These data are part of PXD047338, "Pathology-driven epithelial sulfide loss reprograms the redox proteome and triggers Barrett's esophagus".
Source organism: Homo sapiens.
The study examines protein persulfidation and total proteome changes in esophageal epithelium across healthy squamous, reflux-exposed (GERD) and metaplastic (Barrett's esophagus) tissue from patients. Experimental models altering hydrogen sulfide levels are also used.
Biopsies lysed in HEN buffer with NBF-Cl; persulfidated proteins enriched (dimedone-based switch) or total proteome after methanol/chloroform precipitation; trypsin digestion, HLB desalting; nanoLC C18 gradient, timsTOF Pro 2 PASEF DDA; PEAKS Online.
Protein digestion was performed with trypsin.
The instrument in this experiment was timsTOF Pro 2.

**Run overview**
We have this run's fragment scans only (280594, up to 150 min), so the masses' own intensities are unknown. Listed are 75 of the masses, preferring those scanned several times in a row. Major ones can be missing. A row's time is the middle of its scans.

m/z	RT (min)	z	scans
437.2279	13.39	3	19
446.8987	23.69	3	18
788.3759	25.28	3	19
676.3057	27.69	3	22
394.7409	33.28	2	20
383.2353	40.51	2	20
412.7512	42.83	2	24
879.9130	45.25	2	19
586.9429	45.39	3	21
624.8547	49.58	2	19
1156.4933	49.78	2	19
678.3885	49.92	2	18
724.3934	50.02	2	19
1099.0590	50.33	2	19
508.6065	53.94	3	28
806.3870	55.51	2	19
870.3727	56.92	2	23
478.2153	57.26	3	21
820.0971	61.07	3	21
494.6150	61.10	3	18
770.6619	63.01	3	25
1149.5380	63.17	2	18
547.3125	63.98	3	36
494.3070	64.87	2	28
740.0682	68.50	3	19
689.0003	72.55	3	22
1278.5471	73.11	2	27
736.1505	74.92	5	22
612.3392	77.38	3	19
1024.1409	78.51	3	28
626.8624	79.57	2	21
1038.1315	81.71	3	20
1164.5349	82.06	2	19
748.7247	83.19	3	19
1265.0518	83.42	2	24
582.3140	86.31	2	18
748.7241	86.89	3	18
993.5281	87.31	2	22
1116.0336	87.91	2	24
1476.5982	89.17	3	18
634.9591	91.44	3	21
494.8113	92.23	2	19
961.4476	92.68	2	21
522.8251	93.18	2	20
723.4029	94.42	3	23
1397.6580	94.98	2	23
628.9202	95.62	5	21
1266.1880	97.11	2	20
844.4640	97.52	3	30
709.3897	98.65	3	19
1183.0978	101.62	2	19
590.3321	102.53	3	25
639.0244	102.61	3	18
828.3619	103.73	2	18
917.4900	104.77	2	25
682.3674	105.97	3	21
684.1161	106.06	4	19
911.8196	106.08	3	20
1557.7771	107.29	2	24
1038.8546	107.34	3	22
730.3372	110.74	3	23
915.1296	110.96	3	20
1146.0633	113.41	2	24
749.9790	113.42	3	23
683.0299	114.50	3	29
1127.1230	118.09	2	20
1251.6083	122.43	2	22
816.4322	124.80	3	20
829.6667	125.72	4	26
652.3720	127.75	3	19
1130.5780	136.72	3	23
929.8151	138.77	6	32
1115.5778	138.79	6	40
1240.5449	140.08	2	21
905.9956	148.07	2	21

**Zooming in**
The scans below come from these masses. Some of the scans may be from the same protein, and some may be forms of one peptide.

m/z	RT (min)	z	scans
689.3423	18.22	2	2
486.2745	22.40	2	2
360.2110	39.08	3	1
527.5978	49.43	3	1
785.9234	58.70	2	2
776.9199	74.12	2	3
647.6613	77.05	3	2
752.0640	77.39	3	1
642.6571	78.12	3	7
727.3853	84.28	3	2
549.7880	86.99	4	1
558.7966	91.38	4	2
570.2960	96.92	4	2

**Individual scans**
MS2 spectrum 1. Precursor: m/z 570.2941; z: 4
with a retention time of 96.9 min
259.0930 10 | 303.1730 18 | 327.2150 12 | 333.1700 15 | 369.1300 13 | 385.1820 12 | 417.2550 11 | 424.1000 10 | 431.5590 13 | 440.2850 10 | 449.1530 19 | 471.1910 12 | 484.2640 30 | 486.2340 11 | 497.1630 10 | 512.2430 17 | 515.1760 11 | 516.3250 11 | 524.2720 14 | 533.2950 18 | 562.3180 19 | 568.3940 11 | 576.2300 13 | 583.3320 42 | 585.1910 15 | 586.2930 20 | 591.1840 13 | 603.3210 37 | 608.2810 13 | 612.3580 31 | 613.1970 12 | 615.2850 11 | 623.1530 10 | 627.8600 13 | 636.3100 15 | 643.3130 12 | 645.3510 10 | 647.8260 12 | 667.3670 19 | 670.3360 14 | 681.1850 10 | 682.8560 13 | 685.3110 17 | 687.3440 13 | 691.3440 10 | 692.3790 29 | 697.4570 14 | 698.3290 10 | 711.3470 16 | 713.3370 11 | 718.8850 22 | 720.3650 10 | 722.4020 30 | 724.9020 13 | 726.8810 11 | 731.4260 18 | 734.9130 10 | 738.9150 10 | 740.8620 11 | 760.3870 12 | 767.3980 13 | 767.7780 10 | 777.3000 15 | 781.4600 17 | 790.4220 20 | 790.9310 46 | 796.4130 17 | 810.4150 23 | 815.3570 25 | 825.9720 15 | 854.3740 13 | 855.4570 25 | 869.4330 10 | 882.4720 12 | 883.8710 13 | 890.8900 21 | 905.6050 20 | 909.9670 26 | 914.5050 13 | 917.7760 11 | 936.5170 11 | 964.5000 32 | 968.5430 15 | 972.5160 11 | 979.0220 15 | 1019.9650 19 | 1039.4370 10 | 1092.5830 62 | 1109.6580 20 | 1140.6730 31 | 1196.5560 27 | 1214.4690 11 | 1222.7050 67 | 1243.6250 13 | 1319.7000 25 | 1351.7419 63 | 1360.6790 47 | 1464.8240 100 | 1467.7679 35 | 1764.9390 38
Ions assigned: 583.33 is y4, 562.32 is y8^2, 1222.71 is y9 +V, 1351.74 is y10 +E, 1464.82 is y11 +L, 790.42 is y12^2 +D, 1764.94 is y14 +NA, 524.27 is y17^4 +EEA, 790.93 is b14^2, 667.37 is y10-H2O^2, 909.97 is y15-NH3^2
Proposed sequence: ALEEANADLEVK[Formyl]IRDWHLK
Confidence: unlikely, 35%

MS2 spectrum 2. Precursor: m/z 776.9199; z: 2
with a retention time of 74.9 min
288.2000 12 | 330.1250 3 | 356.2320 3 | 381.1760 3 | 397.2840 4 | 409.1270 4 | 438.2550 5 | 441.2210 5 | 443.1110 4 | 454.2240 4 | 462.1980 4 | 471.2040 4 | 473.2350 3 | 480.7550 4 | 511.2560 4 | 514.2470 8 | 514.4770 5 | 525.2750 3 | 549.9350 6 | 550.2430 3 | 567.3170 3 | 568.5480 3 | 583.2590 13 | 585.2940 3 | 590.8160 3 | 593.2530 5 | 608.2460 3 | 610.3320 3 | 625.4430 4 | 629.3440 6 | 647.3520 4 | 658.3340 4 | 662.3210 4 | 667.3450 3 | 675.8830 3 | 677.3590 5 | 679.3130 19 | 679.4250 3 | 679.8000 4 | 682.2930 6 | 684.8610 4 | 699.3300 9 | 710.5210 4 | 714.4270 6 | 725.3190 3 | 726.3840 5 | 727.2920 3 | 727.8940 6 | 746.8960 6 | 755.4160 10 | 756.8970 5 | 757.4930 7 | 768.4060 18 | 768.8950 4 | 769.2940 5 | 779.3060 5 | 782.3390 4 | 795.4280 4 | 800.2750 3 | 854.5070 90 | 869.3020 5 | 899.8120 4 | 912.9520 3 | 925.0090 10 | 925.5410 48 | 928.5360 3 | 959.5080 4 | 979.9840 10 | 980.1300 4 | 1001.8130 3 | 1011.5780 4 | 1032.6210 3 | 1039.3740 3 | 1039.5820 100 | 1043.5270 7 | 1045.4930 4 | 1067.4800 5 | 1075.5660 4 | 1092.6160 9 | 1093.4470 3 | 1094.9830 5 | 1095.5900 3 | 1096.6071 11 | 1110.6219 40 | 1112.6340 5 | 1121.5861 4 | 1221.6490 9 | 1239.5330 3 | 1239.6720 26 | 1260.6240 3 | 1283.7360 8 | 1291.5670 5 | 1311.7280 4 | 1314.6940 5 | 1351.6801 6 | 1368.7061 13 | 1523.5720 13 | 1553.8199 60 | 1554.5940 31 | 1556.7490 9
Ions assigned: 288.20 is y2 +IR, 757.49 is y6, 854.51 is y7 +D[Dehydrated], 925.54 is y8 +A, 1039.58 is y9 +N, 1110.62 is y10 +A, 1239.67 is y11 +E, 1368.71 is y12 +E, 684.86 is y12^2, 514.25 is b5, 699.33 is b7 +NA, 1092.62 is y10-H2O, 1221.65 is y11-H2O, 1351.68 is y12-NH3, 682.29 is b7-NH3, 779.31 is b8-NH3, 768.41 is prec-NH3^2
Proposed sequence: ALEEANAD[Dehydrated]LEVKIR
Confidence: probable, 90%

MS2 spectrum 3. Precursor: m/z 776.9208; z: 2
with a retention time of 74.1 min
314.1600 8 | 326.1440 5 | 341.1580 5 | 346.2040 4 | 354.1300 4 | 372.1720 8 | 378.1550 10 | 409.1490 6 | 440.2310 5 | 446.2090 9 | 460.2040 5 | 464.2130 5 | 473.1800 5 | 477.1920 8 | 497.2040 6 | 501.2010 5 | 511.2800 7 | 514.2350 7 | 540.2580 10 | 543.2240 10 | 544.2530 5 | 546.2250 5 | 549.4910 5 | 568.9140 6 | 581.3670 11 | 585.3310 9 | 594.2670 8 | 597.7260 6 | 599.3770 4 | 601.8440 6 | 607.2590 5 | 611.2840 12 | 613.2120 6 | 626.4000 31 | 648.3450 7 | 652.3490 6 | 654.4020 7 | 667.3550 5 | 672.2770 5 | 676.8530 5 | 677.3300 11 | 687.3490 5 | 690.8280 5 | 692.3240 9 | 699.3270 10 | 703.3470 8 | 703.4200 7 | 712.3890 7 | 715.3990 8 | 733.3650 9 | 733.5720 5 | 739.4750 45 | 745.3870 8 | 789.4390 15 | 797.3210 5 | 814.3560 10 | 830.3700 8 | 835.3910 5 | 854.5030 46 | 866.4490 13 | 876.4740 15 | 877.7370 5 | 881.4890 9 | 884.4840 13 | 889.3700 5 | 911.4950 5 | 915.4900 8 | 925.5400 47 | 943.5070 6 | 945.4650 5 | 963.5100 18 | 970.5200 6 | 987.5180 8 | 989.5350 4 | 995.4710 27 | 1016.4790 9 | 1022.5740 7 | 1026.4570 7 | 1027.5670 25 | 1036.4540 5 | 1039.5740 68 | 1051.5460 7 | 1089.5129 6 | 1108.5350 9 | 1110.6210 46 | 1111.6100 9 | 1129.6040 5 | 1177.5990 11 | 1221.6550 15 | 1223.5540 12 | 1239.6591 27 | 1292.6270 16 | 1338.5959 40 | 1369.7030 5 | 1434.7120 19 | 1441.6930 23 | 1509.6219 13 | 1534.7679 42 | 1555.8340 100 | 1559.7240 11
The same precursor as scan 2. A modification may sit on another residue here, which would move the fragments between the two sites. Recurring here: that scan's b7, y7, y8, y9, y10 and y11.
Ions assigned: 626.40 is y5, 739.48 is y6 +L, 854.50 is y7 +D, 925.54 is y8 +A, 1039.57 is y9 +N, 1110.62 is y10 +A, 1239.66 is y11 +E, 699.33 is b7, 814.36 is b8 +D, 1221.66 is y11-H2O, 797.32 is b8-NH3, 372.17 is int. LEE
Proposed sequence: ALEEANADLE[Dehydrated]VKIR
Confidence: likely, 65%

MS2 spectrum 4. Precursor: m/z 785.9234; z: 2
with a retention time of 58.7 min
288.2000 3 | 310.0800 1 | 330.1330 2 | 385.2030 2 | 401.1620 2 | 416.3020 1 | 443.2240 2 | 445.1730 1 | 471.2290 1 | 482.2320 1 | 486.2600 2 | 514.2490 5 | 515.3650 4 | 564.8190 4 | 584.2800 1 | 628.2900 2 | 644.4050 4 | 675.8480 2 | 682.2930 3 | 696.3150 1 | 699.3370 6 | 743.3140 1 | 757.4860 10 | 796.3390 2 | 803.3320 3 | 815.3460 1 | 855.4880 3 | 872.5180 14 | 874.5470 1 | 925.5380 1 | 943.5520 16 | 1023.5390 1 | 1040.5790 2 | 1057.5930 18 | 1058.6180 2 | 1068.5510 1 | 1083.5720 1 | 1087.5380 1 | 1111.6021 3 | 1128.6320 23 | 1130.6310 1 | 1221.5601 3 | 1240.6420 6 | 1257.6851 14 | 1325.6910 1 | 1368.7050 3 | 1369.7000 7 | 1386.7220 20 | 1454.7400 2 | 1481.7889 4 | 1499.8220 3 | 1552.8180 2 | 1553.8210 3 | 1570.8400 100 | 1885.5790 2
Against scan 2, the neutral mass is about 18.01 Da heavier. Shared peaks include scan 2's b5, b7, y2 and y6. Moved by the same mass: that scan's y7 to 872.52, y8 to 943.55, y9 to 1057.59, y10 to 1128.63, y11 to 1257.69.
Ions assigned: 288.20 is y2 +IR, 416.30 is y3 +K, 515.37 is y4 +V, 644.41 is y5 +E, 757.49 is y6 +L, 872.52 is y7 +D, 943.55 is y8 +A, 1057.59 is y9 +N, 1128.63 is y10 +A, 564.82 is y10^2, 1257.69 is y11 +E, 1386.72 is y12 +E, 1499.82 is y13 +L, 514.25 is b5, 628.29 is b6 +N, 699.34 is b7 +A, 855.49 is y7-NH3, 925.54 is y8-H2O, 1040.58 is y9-NH3, 1111.60 is y10-NH3, 1240.64 is y11-NH3, 1368.71 is y12-H2O, 1369.70 is y12-NH3, 1481.79 is y13-H2O, 682.29 is b7-NH3, 796.34 is b8-H2O, 1570.84 is prec
Proposed sequence: ALEEANADLEVKIR
Confidence: confident, 99%

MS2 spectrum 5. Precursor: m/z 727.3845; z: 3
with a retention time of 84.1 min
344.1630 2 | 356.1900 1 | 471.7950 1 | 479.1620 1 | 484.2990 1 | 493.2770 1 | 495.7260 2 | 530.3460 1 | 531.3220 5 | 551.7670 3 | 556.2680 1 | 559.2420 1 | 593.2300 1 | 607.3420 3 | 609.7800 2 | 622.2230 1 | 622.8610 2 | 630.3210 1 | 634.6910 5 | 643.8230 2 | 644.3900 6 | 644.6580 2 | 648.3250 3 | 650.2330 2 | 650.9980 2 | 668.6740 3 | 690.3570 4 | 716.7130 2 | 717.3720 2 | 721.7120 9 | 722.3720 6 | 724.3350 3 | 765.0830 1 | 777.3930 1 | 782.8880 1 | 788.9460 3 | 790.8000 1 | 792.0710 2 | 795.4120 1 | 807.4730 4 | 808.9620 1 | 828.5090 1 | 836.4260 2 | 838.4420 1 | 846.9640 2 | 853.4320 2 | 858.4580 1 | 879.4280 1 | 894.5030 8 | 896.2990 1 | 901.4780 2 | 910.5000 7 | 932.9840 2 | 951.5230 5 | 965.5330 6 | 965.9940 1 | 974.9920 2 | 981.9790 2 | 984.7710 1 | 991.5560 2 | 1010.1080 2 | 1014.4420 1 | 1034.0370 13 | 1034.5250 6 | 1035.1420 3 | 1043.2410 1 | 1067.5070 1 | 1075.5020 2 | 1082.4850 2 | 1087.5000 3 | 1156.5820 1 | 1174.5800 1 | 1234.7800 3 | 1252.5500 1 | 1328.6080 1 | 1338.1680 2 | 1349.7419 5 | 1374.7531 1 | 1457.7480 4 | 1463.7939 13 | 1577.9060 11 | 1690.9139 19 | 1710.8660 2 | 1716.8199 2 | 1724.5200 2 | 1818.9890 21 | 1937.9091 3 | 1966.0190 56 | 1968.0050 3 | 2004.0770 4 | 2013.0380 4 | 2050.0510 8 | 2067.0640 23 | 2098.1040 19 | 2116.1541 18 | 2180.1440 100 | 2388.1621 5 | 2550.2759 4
Ions assigned: 531.32 is y4, 807.47 is y6 +YL, 894.50 is y7 +S, 965.53 is y8 +A, 1349.74 is y11 +DRL, 1463.79 is y12 +N, 788.95 is y13^2 +L, 1690.91 is y14 +N, 1818.99 is y15 +Q, 1966.02 is y16 +M[Oxidation], 2067.06 is y17 +T, 1034.04 is y17^2, 717.37 is b6, 551.77 is b9^2 +NDR, 643.82 is b11^2 +LA, 901.48 is y15-NH3^2, 974.99 is y16-NH3^2, 2050.05 is y17-NH3, 344.16 is b3-H2O, 721.71 is prec-NH3^3, 2180.14 is prec, 356.19 is int. QNL
Proposed sequence: ITM[Oxidation]QNLNDRLASYLEKVR
Confidence: confident, 99%

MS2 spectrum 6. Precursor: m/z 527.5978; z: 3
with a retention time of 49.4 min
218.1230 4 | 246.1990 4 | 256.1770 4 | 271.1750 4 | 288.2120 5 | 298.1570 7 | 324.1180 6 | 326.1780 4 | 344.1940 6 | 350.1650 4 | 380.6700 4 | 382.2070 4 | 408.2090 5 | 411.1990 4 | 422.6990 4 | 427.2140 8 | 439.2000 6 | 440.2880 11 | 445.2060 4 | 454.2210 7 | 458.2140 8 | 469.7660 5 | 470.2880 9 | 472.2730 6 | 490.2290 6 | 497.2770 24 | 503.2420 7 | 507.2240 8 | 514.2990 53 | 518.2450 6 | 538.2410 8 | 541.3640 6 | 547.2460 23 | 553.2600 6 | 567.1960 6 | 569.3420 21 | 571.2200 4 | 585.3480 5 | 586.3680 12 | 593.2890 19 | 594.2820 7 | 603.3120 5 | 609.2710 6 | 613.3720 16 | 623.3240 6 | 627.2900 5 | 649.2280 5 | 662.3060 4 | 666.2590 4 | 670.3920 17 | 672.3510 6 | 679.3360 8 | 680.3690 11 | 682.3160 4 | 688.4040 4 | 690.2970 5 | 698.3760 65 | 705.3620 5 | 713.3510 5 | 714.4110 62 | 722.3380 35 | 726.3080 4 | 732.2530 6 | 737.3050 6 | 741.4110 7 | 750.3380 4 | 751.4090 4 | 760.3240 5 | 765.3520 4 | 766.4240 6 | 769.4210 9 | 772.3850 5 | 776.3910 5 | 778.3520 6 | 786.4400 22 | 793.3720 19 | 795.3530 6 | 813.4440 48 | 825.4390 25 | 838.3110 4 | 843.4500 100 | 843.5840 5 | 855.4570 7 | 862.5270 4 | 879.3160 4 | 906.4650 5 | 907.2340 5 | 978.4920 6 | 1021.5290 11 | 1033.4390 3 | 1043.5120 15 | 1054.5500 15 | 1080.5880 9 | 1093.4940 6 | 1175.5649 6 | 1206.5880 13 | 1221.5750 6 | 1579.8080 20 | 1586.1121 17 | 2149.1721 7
Ions assigned: 256.18 is b2 +VR, 569.34 is b5 +ALE, 722.34 is b6 +E[Cation:Al], 793.37 is b7 +A, 454.22 is b8^2 +N, 1093.49 is b10 +AD, 547.25 is b10^2, 1206.59 is b11 +L, 470.29 is y4-H2O, 445.21 is b8-H2O^2, 538.24 is b10-H2O^2
Proposed sequence: VRALEEANADLEVK + an aluminium ion in place of three protons (+23.958 Da) (site open)
Confidence: unlikely, 30%

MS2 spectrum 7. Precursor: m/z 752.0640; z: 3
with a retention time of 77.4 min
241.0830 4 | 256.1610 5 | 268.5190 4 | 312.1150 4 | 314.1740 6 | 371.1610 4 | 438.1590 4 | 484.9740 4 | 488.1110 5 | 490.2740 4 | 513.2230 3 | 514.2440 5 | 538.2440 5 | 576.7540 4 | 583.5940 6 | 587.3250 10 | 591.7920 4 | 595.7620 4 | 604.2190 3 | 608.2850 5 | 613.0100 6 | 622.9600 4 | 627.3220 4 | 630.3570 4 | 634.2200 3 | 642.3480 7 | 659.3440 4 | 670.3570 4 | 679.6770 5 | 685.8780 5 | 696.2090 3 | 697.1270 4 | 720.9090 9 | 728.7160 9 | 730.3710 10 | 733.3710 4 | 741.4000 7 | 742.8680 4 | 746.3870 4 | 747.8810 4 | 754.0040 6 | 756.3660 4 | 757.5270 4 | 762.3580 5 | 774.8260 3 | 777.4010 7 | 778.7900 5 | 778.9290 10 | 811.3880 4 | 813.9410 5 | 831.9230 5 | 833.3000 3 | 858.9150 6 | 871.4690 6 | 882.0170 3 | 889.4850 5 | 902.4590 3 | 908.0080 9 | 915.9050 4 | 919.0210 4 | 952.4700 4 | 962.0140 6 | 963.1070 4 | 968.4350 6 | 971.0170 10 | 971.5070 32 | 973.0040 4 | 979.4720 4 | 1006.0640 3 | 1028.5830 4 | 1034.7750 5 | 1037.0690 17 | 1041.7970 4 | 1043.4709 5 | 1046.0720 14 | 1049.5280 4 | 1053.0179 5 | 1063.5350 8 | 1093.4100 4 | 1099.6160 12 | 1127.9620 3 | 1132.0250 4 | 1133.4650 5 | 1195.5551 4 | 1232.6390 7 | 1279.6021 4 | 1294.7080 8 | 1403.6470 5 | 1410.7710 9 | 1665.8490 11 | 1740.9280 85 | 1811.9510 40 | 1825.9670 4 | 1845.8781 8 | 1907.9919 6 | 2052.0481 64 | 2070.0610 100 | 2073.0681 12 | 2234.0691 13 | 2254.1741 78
Ions assigned: 587.33 is y4, 1099.62 is y8, 720.91 is y11^2 +LEV, 813.94 is y13^2 +AD, 1740.93 is y14 +N, 1811.95 is y15 +A, 971.02 is y16^2 +E, 2070.06 is y17 +E, 314.17 is b3 +ALE, 514.24 is b5 +EA, 962.01 is y16-H2O^2, 2052.05 is y17-H2O, 746.39 is prec-NH3^3
Proposed sequence: ALEEANADLEVKIRDW[Trp->Kynurenin]HLK
Confidence: unlikely, 35%

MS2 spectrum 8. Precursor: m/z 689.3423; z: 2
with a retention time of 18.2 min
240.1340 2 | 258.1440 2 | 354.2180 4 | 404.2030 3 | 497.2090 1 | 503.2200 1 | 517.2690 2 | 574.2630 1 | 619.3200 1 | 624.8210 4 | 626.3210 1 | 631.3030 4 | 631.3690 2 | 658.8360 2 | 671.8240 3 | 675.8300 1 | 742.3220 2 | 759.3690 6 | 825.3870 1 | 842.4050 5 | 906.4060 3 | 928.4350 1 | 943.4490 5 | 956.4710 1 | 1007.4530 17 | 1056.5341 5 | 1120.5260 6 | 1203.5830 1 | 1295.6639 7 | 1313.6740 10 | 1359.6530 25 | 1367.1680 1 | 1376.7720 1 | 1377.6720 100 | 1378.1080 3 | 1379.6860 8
Ions assigned: 517.27 is y4, 759.37 is y6 +QN, 906.41 is y7 +M[Oxidation], 1007.45 is y8 +T, 1120.53 is y9 +L, 624.82 is y10^2 +K, 258.14 is b2 +EK, 619.32 is b5 +LTM[Oxidation], 1203.58 is b10, 842.41 is y7-CH4SO, 943.45 is y8-CH4SO, 1056.53 is y9-CH4SO, 240.13 is b2-H2O, 956.47 is b8-H2O, 1377.67 is prec
Proposed sequence: EKLTM[Oxidation]QNLNDR
Confidence: possible, 50%
Other contenders: EKITM[Oxidation]QNLNDR [possible, 50%]
I/L variants: identical fragment masses.

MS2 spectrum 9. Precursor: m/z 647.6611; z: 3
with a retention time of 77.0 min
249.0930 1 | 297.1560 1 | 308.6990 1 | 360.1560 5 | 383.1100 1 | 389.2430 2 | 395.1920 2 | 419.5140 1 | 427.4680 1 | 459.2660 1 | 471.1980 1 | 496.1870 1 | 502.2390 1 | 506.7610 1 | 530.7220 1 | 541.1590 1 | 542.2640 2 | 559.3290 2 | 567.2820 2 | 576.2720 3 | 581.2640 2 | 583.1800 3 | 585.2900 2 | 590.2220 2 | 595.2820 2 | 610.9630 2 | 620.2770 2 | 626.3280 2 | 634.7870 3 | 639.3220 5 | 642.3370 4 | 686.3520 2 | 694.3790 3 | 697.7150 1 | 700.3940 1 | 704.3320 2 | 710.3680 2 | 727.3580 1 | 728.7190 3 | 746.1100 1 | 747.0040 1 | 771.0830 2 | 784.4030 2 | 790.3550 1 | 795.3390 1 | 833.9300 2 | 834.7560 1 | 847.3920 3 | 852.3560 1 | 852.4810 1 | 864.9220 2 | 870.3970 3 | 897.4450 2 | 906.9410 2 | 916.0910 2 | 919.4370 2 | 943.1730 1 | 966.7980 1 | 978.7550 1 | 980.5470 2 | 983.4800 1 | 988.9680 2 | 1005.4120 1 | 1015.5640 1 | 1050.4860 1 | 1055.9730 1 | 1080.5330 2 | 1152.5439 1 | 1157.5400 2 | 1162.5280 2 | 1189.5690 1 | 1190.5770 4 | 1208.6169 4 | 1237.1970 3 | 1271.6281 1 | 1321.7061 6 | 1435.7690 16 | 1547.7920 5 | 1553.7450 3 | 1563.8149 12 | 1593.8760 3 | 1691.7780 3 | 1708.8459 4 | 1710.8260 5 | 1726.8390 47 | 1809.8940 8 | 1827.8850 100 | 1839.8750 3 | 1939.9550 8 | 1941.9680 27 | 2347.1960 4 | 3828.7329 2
Ions assigned: 389.24 is y3 +LEK, 710.37 is y6 +ASY, 1208.62 is y10, 1321.71 is y11 +L, 1435.77 is y12 +N, 1563.81 is y13 +Q, 1726.84 is y14 +M[Dioxidation], 1827.89 is y15 +T, 620.28 is b5, 847.39 is b7 +LN, 1708.85 is y14-H2O, 1809.89 is y15-H2O, 360.16 is b3-H2O
Proposed sequence: ITM[Dioxidation]QNLNDRLASYLEK
Confidence: probable, 85%

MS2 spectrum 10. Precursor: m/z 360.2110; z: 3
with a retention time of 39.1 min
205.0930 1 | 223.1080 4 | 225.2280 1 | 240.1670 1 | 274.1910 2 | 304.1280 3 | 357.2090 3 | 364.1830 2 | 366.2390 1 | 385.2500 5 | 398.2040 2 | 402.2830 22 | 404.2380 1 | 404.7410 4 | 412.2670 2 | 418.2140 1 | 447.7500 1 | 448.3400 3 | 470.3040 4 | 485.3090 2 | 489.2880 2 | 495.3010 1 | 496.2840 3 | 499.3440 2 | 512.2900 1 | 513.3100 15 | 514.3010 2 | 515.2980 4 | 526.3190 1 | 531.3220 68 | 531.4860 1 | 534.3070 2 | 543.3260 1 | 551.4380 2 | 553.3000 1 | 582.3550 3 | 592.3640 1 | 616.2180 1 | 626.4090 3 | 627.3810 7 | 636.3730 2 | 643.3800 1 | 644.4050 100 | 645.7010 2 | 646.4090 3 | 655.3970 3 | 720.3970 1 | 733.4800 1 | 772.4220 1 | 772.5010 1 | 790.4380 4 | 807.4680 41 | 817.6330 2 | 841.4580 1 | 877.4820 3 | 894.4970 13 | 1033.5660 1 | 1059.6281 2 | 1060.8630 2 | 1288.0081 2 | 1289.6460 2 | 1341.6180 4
Compared with scan 5, the neutral mass is about 1101.52 Da lighter. Shared peaks include scan 5's y4, y6 and y7.
Ions assigned: 402.28 is y3 +KVR, 531.32 is y4 +E, 644.41 is y5 +L, 807.47 is y6 +Y, 404.24 is y6^2, 894.50 is y7 +S, 447.75 is y7^2, 385.25 is y3-NH3, 513.31 is y4-H2O, 514.30 is y4-NH3, 627.38 is y5-NH3, 790.44 is y6-NH3, 877.48 is y7-NH3, 357.21 is int. EKV, 364.18 is int. SYL
Proposed sequence: LASYLEKVR
Confidence: confident, 99%

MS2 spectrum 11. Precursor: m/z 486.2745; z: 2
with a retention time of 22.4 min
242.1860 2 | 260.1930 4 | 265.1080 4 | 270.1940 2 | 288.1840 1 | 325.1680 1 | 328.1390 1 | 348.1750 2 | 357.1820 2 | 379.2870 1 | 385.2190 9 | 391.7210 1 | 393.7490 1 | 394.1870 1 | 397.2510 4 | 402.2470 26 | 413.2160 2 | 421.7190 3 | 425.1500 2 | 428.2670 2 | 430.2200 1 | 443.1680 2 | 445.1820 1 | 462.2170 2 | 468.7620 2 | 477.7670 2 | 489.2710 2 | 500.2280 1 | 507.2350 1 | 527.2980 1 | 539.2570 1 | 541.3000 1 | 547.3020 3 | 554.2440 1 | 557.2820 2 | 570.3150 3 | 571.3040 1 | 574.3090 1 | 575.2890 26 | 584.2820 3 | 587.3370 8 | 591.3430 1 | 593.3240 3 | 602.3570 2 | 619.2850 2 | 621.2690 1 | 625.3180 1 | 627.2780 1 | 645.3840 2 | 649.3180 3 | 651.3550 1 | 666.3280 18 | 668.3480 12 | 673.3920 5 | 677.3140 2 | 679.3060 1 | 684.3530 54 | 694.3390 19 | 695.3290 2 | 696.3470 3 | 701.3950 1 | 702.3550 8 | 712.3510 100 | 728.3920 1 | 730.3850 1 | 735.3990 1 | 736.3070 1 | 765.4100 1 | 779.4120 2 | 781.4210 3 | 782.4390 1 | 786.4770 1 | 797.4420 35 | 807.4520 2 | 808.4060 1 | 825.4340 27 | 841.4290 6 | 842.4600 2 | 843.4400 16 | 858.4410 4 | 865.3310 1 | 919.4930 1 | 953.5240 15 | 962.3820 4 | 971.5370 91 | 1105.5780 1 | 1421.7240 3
Ions assigned: 260.19 is y2 +LK, 397.25 is y3 +H, 587.34 is y4 +W[Trp->Kynurenin], 702.36 is y5 +D, 858.44 is y6 +R, 270.19 is b2 +IR, 385.22 is b3 +D, 575.29 is b4 +W[Trp->Kynurenin], 712.35 is b5 +H, 825.43 is b6 +L, 413.22 is b6^2, 242.19 is y2-H2O, 684.35 is y5-H2O, 841.43 is y6-NH3, 557.28 is b4-H2O, 694.34 is b5-H2O, 695.33 is b5-NH3, 808.41 is b6-NH3, 797.44 is a6, 477.77 is prec-NH3^2, 971.54 is prec, 328.14 is int. W[Trp->Kynurenin]H, 443.17 is int. DW[Trp->Kynurenin]H
Proposed sequence: IRDW[Trp->Kynurenin]HLK
Confidence: probable, 90%

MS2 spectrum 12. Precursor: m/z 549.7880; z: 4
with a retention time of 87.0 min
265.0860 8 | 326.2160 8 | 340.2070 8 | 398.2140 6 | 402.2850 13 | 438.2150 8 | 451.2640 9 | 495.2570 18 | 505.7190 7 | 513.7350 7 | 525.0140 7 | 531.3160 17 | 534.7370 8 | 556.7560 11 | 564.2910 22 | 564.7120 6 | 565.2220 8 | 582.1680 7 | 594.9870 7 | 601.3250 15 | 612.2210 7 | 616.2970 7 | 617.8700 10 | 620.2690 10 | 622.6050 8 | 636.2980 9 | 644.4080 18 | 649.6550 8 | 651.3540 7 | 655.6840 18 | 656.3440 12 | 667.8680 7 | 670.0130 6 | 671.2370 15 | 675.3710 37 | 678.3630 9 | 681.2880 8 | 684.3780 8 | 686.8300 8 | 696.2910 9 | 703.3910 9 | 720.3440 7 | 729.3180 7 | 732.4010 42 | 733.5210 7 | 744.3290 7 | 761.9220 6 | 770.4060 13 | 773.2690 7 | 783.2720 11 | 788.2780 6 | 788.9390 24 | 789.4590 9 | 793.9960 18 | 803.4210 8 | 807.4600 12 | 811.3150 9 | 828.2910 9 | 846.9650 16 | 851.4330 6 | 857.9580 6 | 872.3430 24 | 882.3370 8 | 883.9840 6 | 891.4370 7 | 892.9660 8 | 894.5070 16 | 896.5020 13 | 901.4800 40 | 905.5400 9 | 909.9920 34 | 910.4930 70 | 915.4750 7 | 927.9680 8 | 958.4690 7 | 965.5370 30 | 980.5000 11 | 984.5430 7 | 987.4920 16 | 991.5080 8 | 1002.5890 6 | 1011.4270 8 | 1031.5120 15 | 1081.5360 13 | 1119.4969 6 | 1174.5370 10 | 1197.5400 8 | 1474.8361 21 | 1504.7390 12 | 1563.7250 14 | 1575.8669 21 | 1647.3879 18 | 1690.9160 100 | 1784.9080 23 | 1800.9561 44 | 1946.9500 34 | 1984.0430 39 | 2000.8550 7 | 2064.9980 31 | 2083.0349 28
Against scan 9, this peptide measures about 255.16 Da heavier. Recurring here: scan 9's b5. Moved by the same mass: scan 9's y3 to 644.41 (y5 here), y6 to 965.54 (y8 here), y12 to 1690.92 (y14 here), y15 to 2083.03 (y17 here).
Ions assigned: 402.29 is y3 +KVR, 531.32 is y4 +E, 644.41 is y5 +L, 807.46 is y6 +Y, 894.51 is y7 +S, 965.54 is y8 +A, 617.87 is y10^2 +RL, 675.37 is y11^2 +D, 732.40 is y12^2 +N, 788.94 is y13^2 +L, 1690.92 is y14 +N, 909.99 is y15^2 +Q, 991.51 is y16^2 +M[Dioxidation], 2083.03 is y17 +T, 620.27 is b5, 616.30 is b10^2, 789.46 is y6-H2O, 1800.96 is y15-H2O, 901.48 is y15-NH3^2, 686.83 is b12-NH3^2, 910.49 is y15^2 M+1
Proposed sequence: ITM[Dioxidation]QNLNDRLASYLEKVR
Confidence: probable, 90%

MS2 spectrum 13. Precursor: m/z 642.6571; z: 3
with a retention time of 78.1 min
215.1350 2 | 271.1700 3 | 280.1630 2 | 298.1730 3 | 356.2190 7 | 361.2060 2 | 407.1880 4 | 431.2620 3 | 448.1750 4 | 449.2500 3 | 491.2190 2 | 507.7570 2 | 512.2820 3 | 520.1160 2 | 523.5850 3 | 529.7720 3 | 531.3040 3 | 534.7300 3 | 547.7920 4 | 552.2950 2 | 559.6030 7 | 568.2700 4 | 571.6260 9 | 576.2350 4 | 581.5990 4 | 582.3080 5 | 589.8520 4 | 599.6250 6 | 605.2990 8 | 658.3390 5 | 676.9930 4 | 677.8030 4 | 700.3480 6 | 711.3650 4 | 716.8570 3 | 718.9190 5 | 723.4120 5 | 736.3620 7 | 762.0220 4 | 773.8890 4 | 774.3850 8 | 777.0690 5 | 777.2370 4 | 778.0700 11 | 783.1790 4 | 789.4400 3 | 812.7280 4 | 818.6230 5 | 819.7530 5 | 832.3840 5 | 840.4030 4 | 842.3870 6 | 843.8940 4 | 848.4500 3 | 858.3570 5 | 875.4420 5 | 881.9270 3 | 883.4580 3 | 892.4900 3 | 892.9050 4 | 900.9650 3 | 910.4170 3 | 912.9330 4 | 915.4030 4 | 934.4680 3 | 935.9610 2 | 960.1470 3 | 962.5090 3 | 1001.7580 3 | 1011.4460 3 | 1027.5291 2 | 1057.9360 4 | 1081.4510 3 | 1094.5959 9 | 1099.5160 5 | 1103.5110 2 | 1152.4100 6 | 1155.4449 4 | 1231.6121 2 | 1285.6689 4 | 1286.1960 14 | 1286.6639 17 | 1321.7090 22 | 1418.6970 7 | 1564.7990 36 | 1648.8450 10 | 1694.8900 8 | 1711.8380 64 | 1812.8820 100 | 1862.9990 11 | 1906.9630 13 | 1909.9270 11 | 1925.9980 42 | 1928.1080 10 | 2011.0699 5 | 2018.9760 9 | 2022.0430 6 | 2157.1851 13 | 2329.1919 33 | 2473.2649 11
Ions assigned: 552.30 is y4, 1094.60 is y9, 547.79 is y9^2, 1321.71 is y11 +LN, 1564.80 is y13 +Q[Deamidated]N, 1711.84 is y14 +M[Oxidation], 1812.88 is y15 +T, 215.14 is b2 +IT, 491.22 is b4 +M[Oxidation]Q[Deamidated], 832.38 is b7 +NLN, 1103.51 is b9 +DR, 773.89 is y13-H2O^2, 774.39 is y13-NH3^2, 298.17 is b3-CH4SO, 881.93 is b15-NH3^2
Proposed sequence: ITM[Oxidation]Q[Deamidated]NLNDRLASYLEK
Confidence: possible, 40%
Other contenders: ITM[Oxidation]QN[Deamidated]LNDRLASYLEK [unlikely, 35%]; ITM[Oxidation]QNLN[Deamidated]DRLASYLEK [unlikely, 15%]
The fragments leave the site open.

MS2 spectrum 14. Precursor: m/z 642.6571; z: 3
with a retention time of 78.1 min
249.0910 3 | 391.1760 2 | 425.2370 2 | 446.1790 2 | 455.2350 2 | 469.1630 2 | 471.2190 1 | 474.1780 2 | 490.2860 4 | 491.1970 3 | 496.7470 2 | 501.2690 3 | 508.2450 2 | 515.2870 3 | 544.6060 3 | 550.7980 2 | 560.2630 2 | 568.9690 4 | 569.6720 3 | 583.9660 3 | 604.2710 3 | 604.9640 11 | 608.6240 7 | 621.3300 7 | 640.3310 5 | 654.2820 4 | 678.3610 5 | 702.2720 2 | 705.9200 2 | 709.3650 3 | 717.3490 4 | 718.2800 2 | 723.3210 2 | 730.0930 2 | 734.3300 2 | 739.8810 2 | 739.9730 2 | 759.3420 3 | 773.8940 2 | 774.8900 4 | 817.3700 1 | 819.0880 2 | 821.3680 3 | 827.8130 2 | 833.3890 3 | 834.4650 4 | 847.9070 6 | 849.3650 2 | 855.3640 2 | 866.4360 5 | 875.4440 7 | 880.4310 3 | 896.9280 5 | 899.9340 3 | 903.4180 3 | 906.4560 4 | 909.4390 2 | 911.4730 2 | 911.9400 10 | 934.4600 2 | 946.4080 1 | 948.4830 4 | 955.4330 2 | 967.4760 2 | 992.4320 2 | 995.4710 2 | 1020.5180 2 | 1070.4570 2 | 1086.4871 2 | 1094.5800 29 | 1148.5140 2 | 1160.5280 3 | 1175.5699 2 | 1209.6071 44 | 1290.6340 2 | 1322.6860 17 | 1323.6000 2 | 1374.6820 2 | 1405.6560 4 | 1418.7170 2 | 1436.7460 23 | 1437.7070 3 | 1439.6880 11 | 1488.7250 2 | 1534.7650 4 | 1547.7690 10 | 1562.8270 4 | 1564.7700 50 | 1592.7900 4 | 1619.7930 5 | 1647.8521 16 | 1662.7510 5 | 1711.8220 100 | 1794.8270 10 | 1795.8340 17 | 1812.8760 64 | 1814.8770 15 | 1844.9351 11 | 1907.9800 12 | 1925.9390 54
Against scan 5, this peptide measures about 254.18 Da lighter. Shifted by that mass: that scan's y12 to 1209.61 (y10 here), y14 to 1436.75 (y12 here), y16 to 1711.82 (y14 here), y17 to 1812.88 (y15 here).
Ions assigned: 490.29 is y8^2, 1094.58 is y9 +D, 1209.61 is y10 +N[Deamidated], 1322.69 is y11 +L, 1436.75 is y12 +N, 1564.77 is y13 +Q, 1711.82 is y14 +M[Oxidation], 1812.88 is y15 +T, 604.96 is y15^3, 604.27 is b5, 717.35 is b6 +L, 1374.68 is b12, 621.33 is y5-H2O, 1418.72 is y12-H2O, 1547.77 is y13-NH3, 773.89 is y13-H2O^2, 847.91 is y14-NH3^2, 1795.83 is y15-NH3, 1086.49 is b9-NH3, 249.09 is int. TM[Oxidation], 471.22 is int. QNLN[Deamidated]
Proposed sequence: ITM[Oxidation]QNLN[Deamidated]DRLASYLEK
Confidence: confident, 98%

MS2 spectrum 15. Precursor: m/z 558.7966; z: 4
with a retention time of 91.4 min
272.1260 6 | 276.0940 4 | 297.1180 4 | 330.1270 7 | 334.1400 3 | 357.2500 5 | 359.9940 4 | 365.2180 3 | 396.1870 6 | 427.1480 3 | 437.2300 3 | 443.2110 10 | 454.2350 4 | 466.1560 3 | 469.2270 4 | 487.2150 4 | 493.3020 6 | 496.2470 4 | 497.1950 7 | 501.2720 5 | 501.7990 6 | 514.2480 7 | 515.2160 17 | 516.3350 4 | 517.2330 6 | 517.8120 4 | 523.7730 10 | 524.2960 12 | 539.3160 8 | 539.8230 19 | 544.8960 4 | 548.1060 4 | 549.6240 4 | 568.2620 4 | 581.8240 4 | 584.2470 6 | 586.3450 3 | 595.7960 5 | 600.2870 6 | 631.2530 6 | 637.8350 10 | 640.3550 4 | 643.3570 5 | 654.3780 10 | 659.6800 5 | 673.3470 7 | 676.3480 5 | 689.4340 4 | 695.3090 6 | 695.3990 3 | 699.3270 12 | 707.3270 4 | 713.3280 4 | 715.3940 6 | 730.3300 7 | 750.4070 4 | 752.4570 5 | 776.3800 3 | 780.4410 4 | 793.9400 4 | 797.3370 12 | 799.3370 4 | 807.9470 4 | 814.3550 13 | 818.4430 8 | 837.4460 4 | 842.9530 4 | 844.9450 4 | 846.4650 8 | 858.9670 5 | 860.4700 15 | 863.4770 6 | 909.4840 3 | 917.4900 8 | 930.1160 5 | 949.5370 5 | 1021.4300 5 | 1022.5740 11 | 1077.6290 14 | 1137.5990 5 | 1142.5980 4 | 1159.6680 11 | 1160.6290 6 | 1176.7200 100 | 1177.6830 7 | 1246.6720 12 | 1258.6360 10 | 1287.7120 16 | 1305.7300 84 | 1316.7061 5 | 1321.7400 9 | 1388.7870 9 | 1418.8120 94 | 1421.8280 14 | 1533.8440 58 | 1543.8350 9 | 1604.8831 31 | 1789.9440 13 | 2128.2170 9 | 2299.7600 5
Against scan 2, the neutral mass is about 679.33 Da heavier. The peaks in common include scan 2's b5 and b7. Shifted by that mass: that scan's y7 to 1533.84 (y12 here), y8 to 1604.88 (y13 here), y10 to 1789.94 (y15 here).
Ions assigned: 949.54 is y7, 1077.63 is y8 +K, 539.32 is y8^2, 1305.73 is y10 +EV, 1418.81 is y11 +L, 1533.84 is y12 +D, 1604.88 is y13 +A, 1789.94 is y15 +AN, 443.21 is b4, 514.25 is b5 +A, 699.33 is b7 +NA, 814.36 is b8 +D, 818.44 is y6-H2O, 1159.67 is y9-NH3, 1287.71 is y10-H2O, 793.94 is y13-H2O^2, 797.34 is b8-NH3, 330.13 is int. EEA, 437.23 is int. WHL
Proposed sequence: ALEEANADLEVKIRD[Dehydrated]WHLK
Confidence: likely, 80%

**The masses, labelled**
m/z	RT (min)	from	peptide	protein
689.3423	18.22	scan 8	EKLTM[Oxidation]QNLNDR (I or L uncertain)	KRT13 (or a close relative), a contaminant
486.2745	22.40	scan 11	IRDW[Trp->Kynurenin]HLK	KRT13 (or a close relative), a contaminant
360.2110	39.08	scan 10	LASYLEKVR	KRT13 (or a close relative), a contaminant
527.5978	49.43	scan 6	VRALEEANADLEVK and an aluminium ion in place of three protons (+23.958 Da), position not fixed by the fragments (only a guess)	KRT13 (or a close relative), a contaminant, if the peptide is right
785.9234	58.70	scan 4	ALEEANADLEVKIR	KRT13 (or a close relative), a contaminant
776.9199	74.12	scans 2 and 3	ALEEANAD[Dehydrated]LEVKIR	KRT13 (or a close relative), a contaminant
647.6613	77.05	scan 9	ITM[Dioxidation]QNLNDRLASYLEK	KRT13 (or a close relative), a contaminant
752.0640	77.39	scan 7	ALEEANADLEVKIRDW[Trp->Kynurenin]HLK (only a guess)	KRT13 (or a close relative), a contaminant, if the peptide is right
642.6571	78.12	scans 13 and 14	ITM[Oxidation]QNLN[Deamidated]DRLASYLEK	KRT13 (or a close relative), a contaminant
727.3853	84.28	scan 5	ITM[Oxidation]QNLNDRLASYLEKVR	KRT13 (or a close relative), a contaminant
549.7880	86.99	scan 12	ITM[Dioxidation]QNLNDRLASYLEKVR	KRT13 (or a close relative), a contaminant
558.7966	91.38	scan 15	ALEEANADLEVKIRD[Dehydrated]WHLK (uncertain)	KRT13 (or a close relative), a contaminant, if the peptide is right
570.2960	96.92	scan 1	ALEEANADLEVK[Formyl]IRDWHLK (only a guess)	KRT13 (or a close relative), a contaminant, if the peptide is right

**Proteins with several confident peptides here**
- Scans 2, 4, 5, 8, 9, 10, 11, 12, 13 and 14: 6 peptides of Keratin, type I cytoskeletal 13 (KRT13, P13646), a common contaminant. These scans cover residues 104-142 of its 458 residues. 3 of the peptides could also come from a close relative. Scans 1, 3, 6, 7 and 15 may belong here too.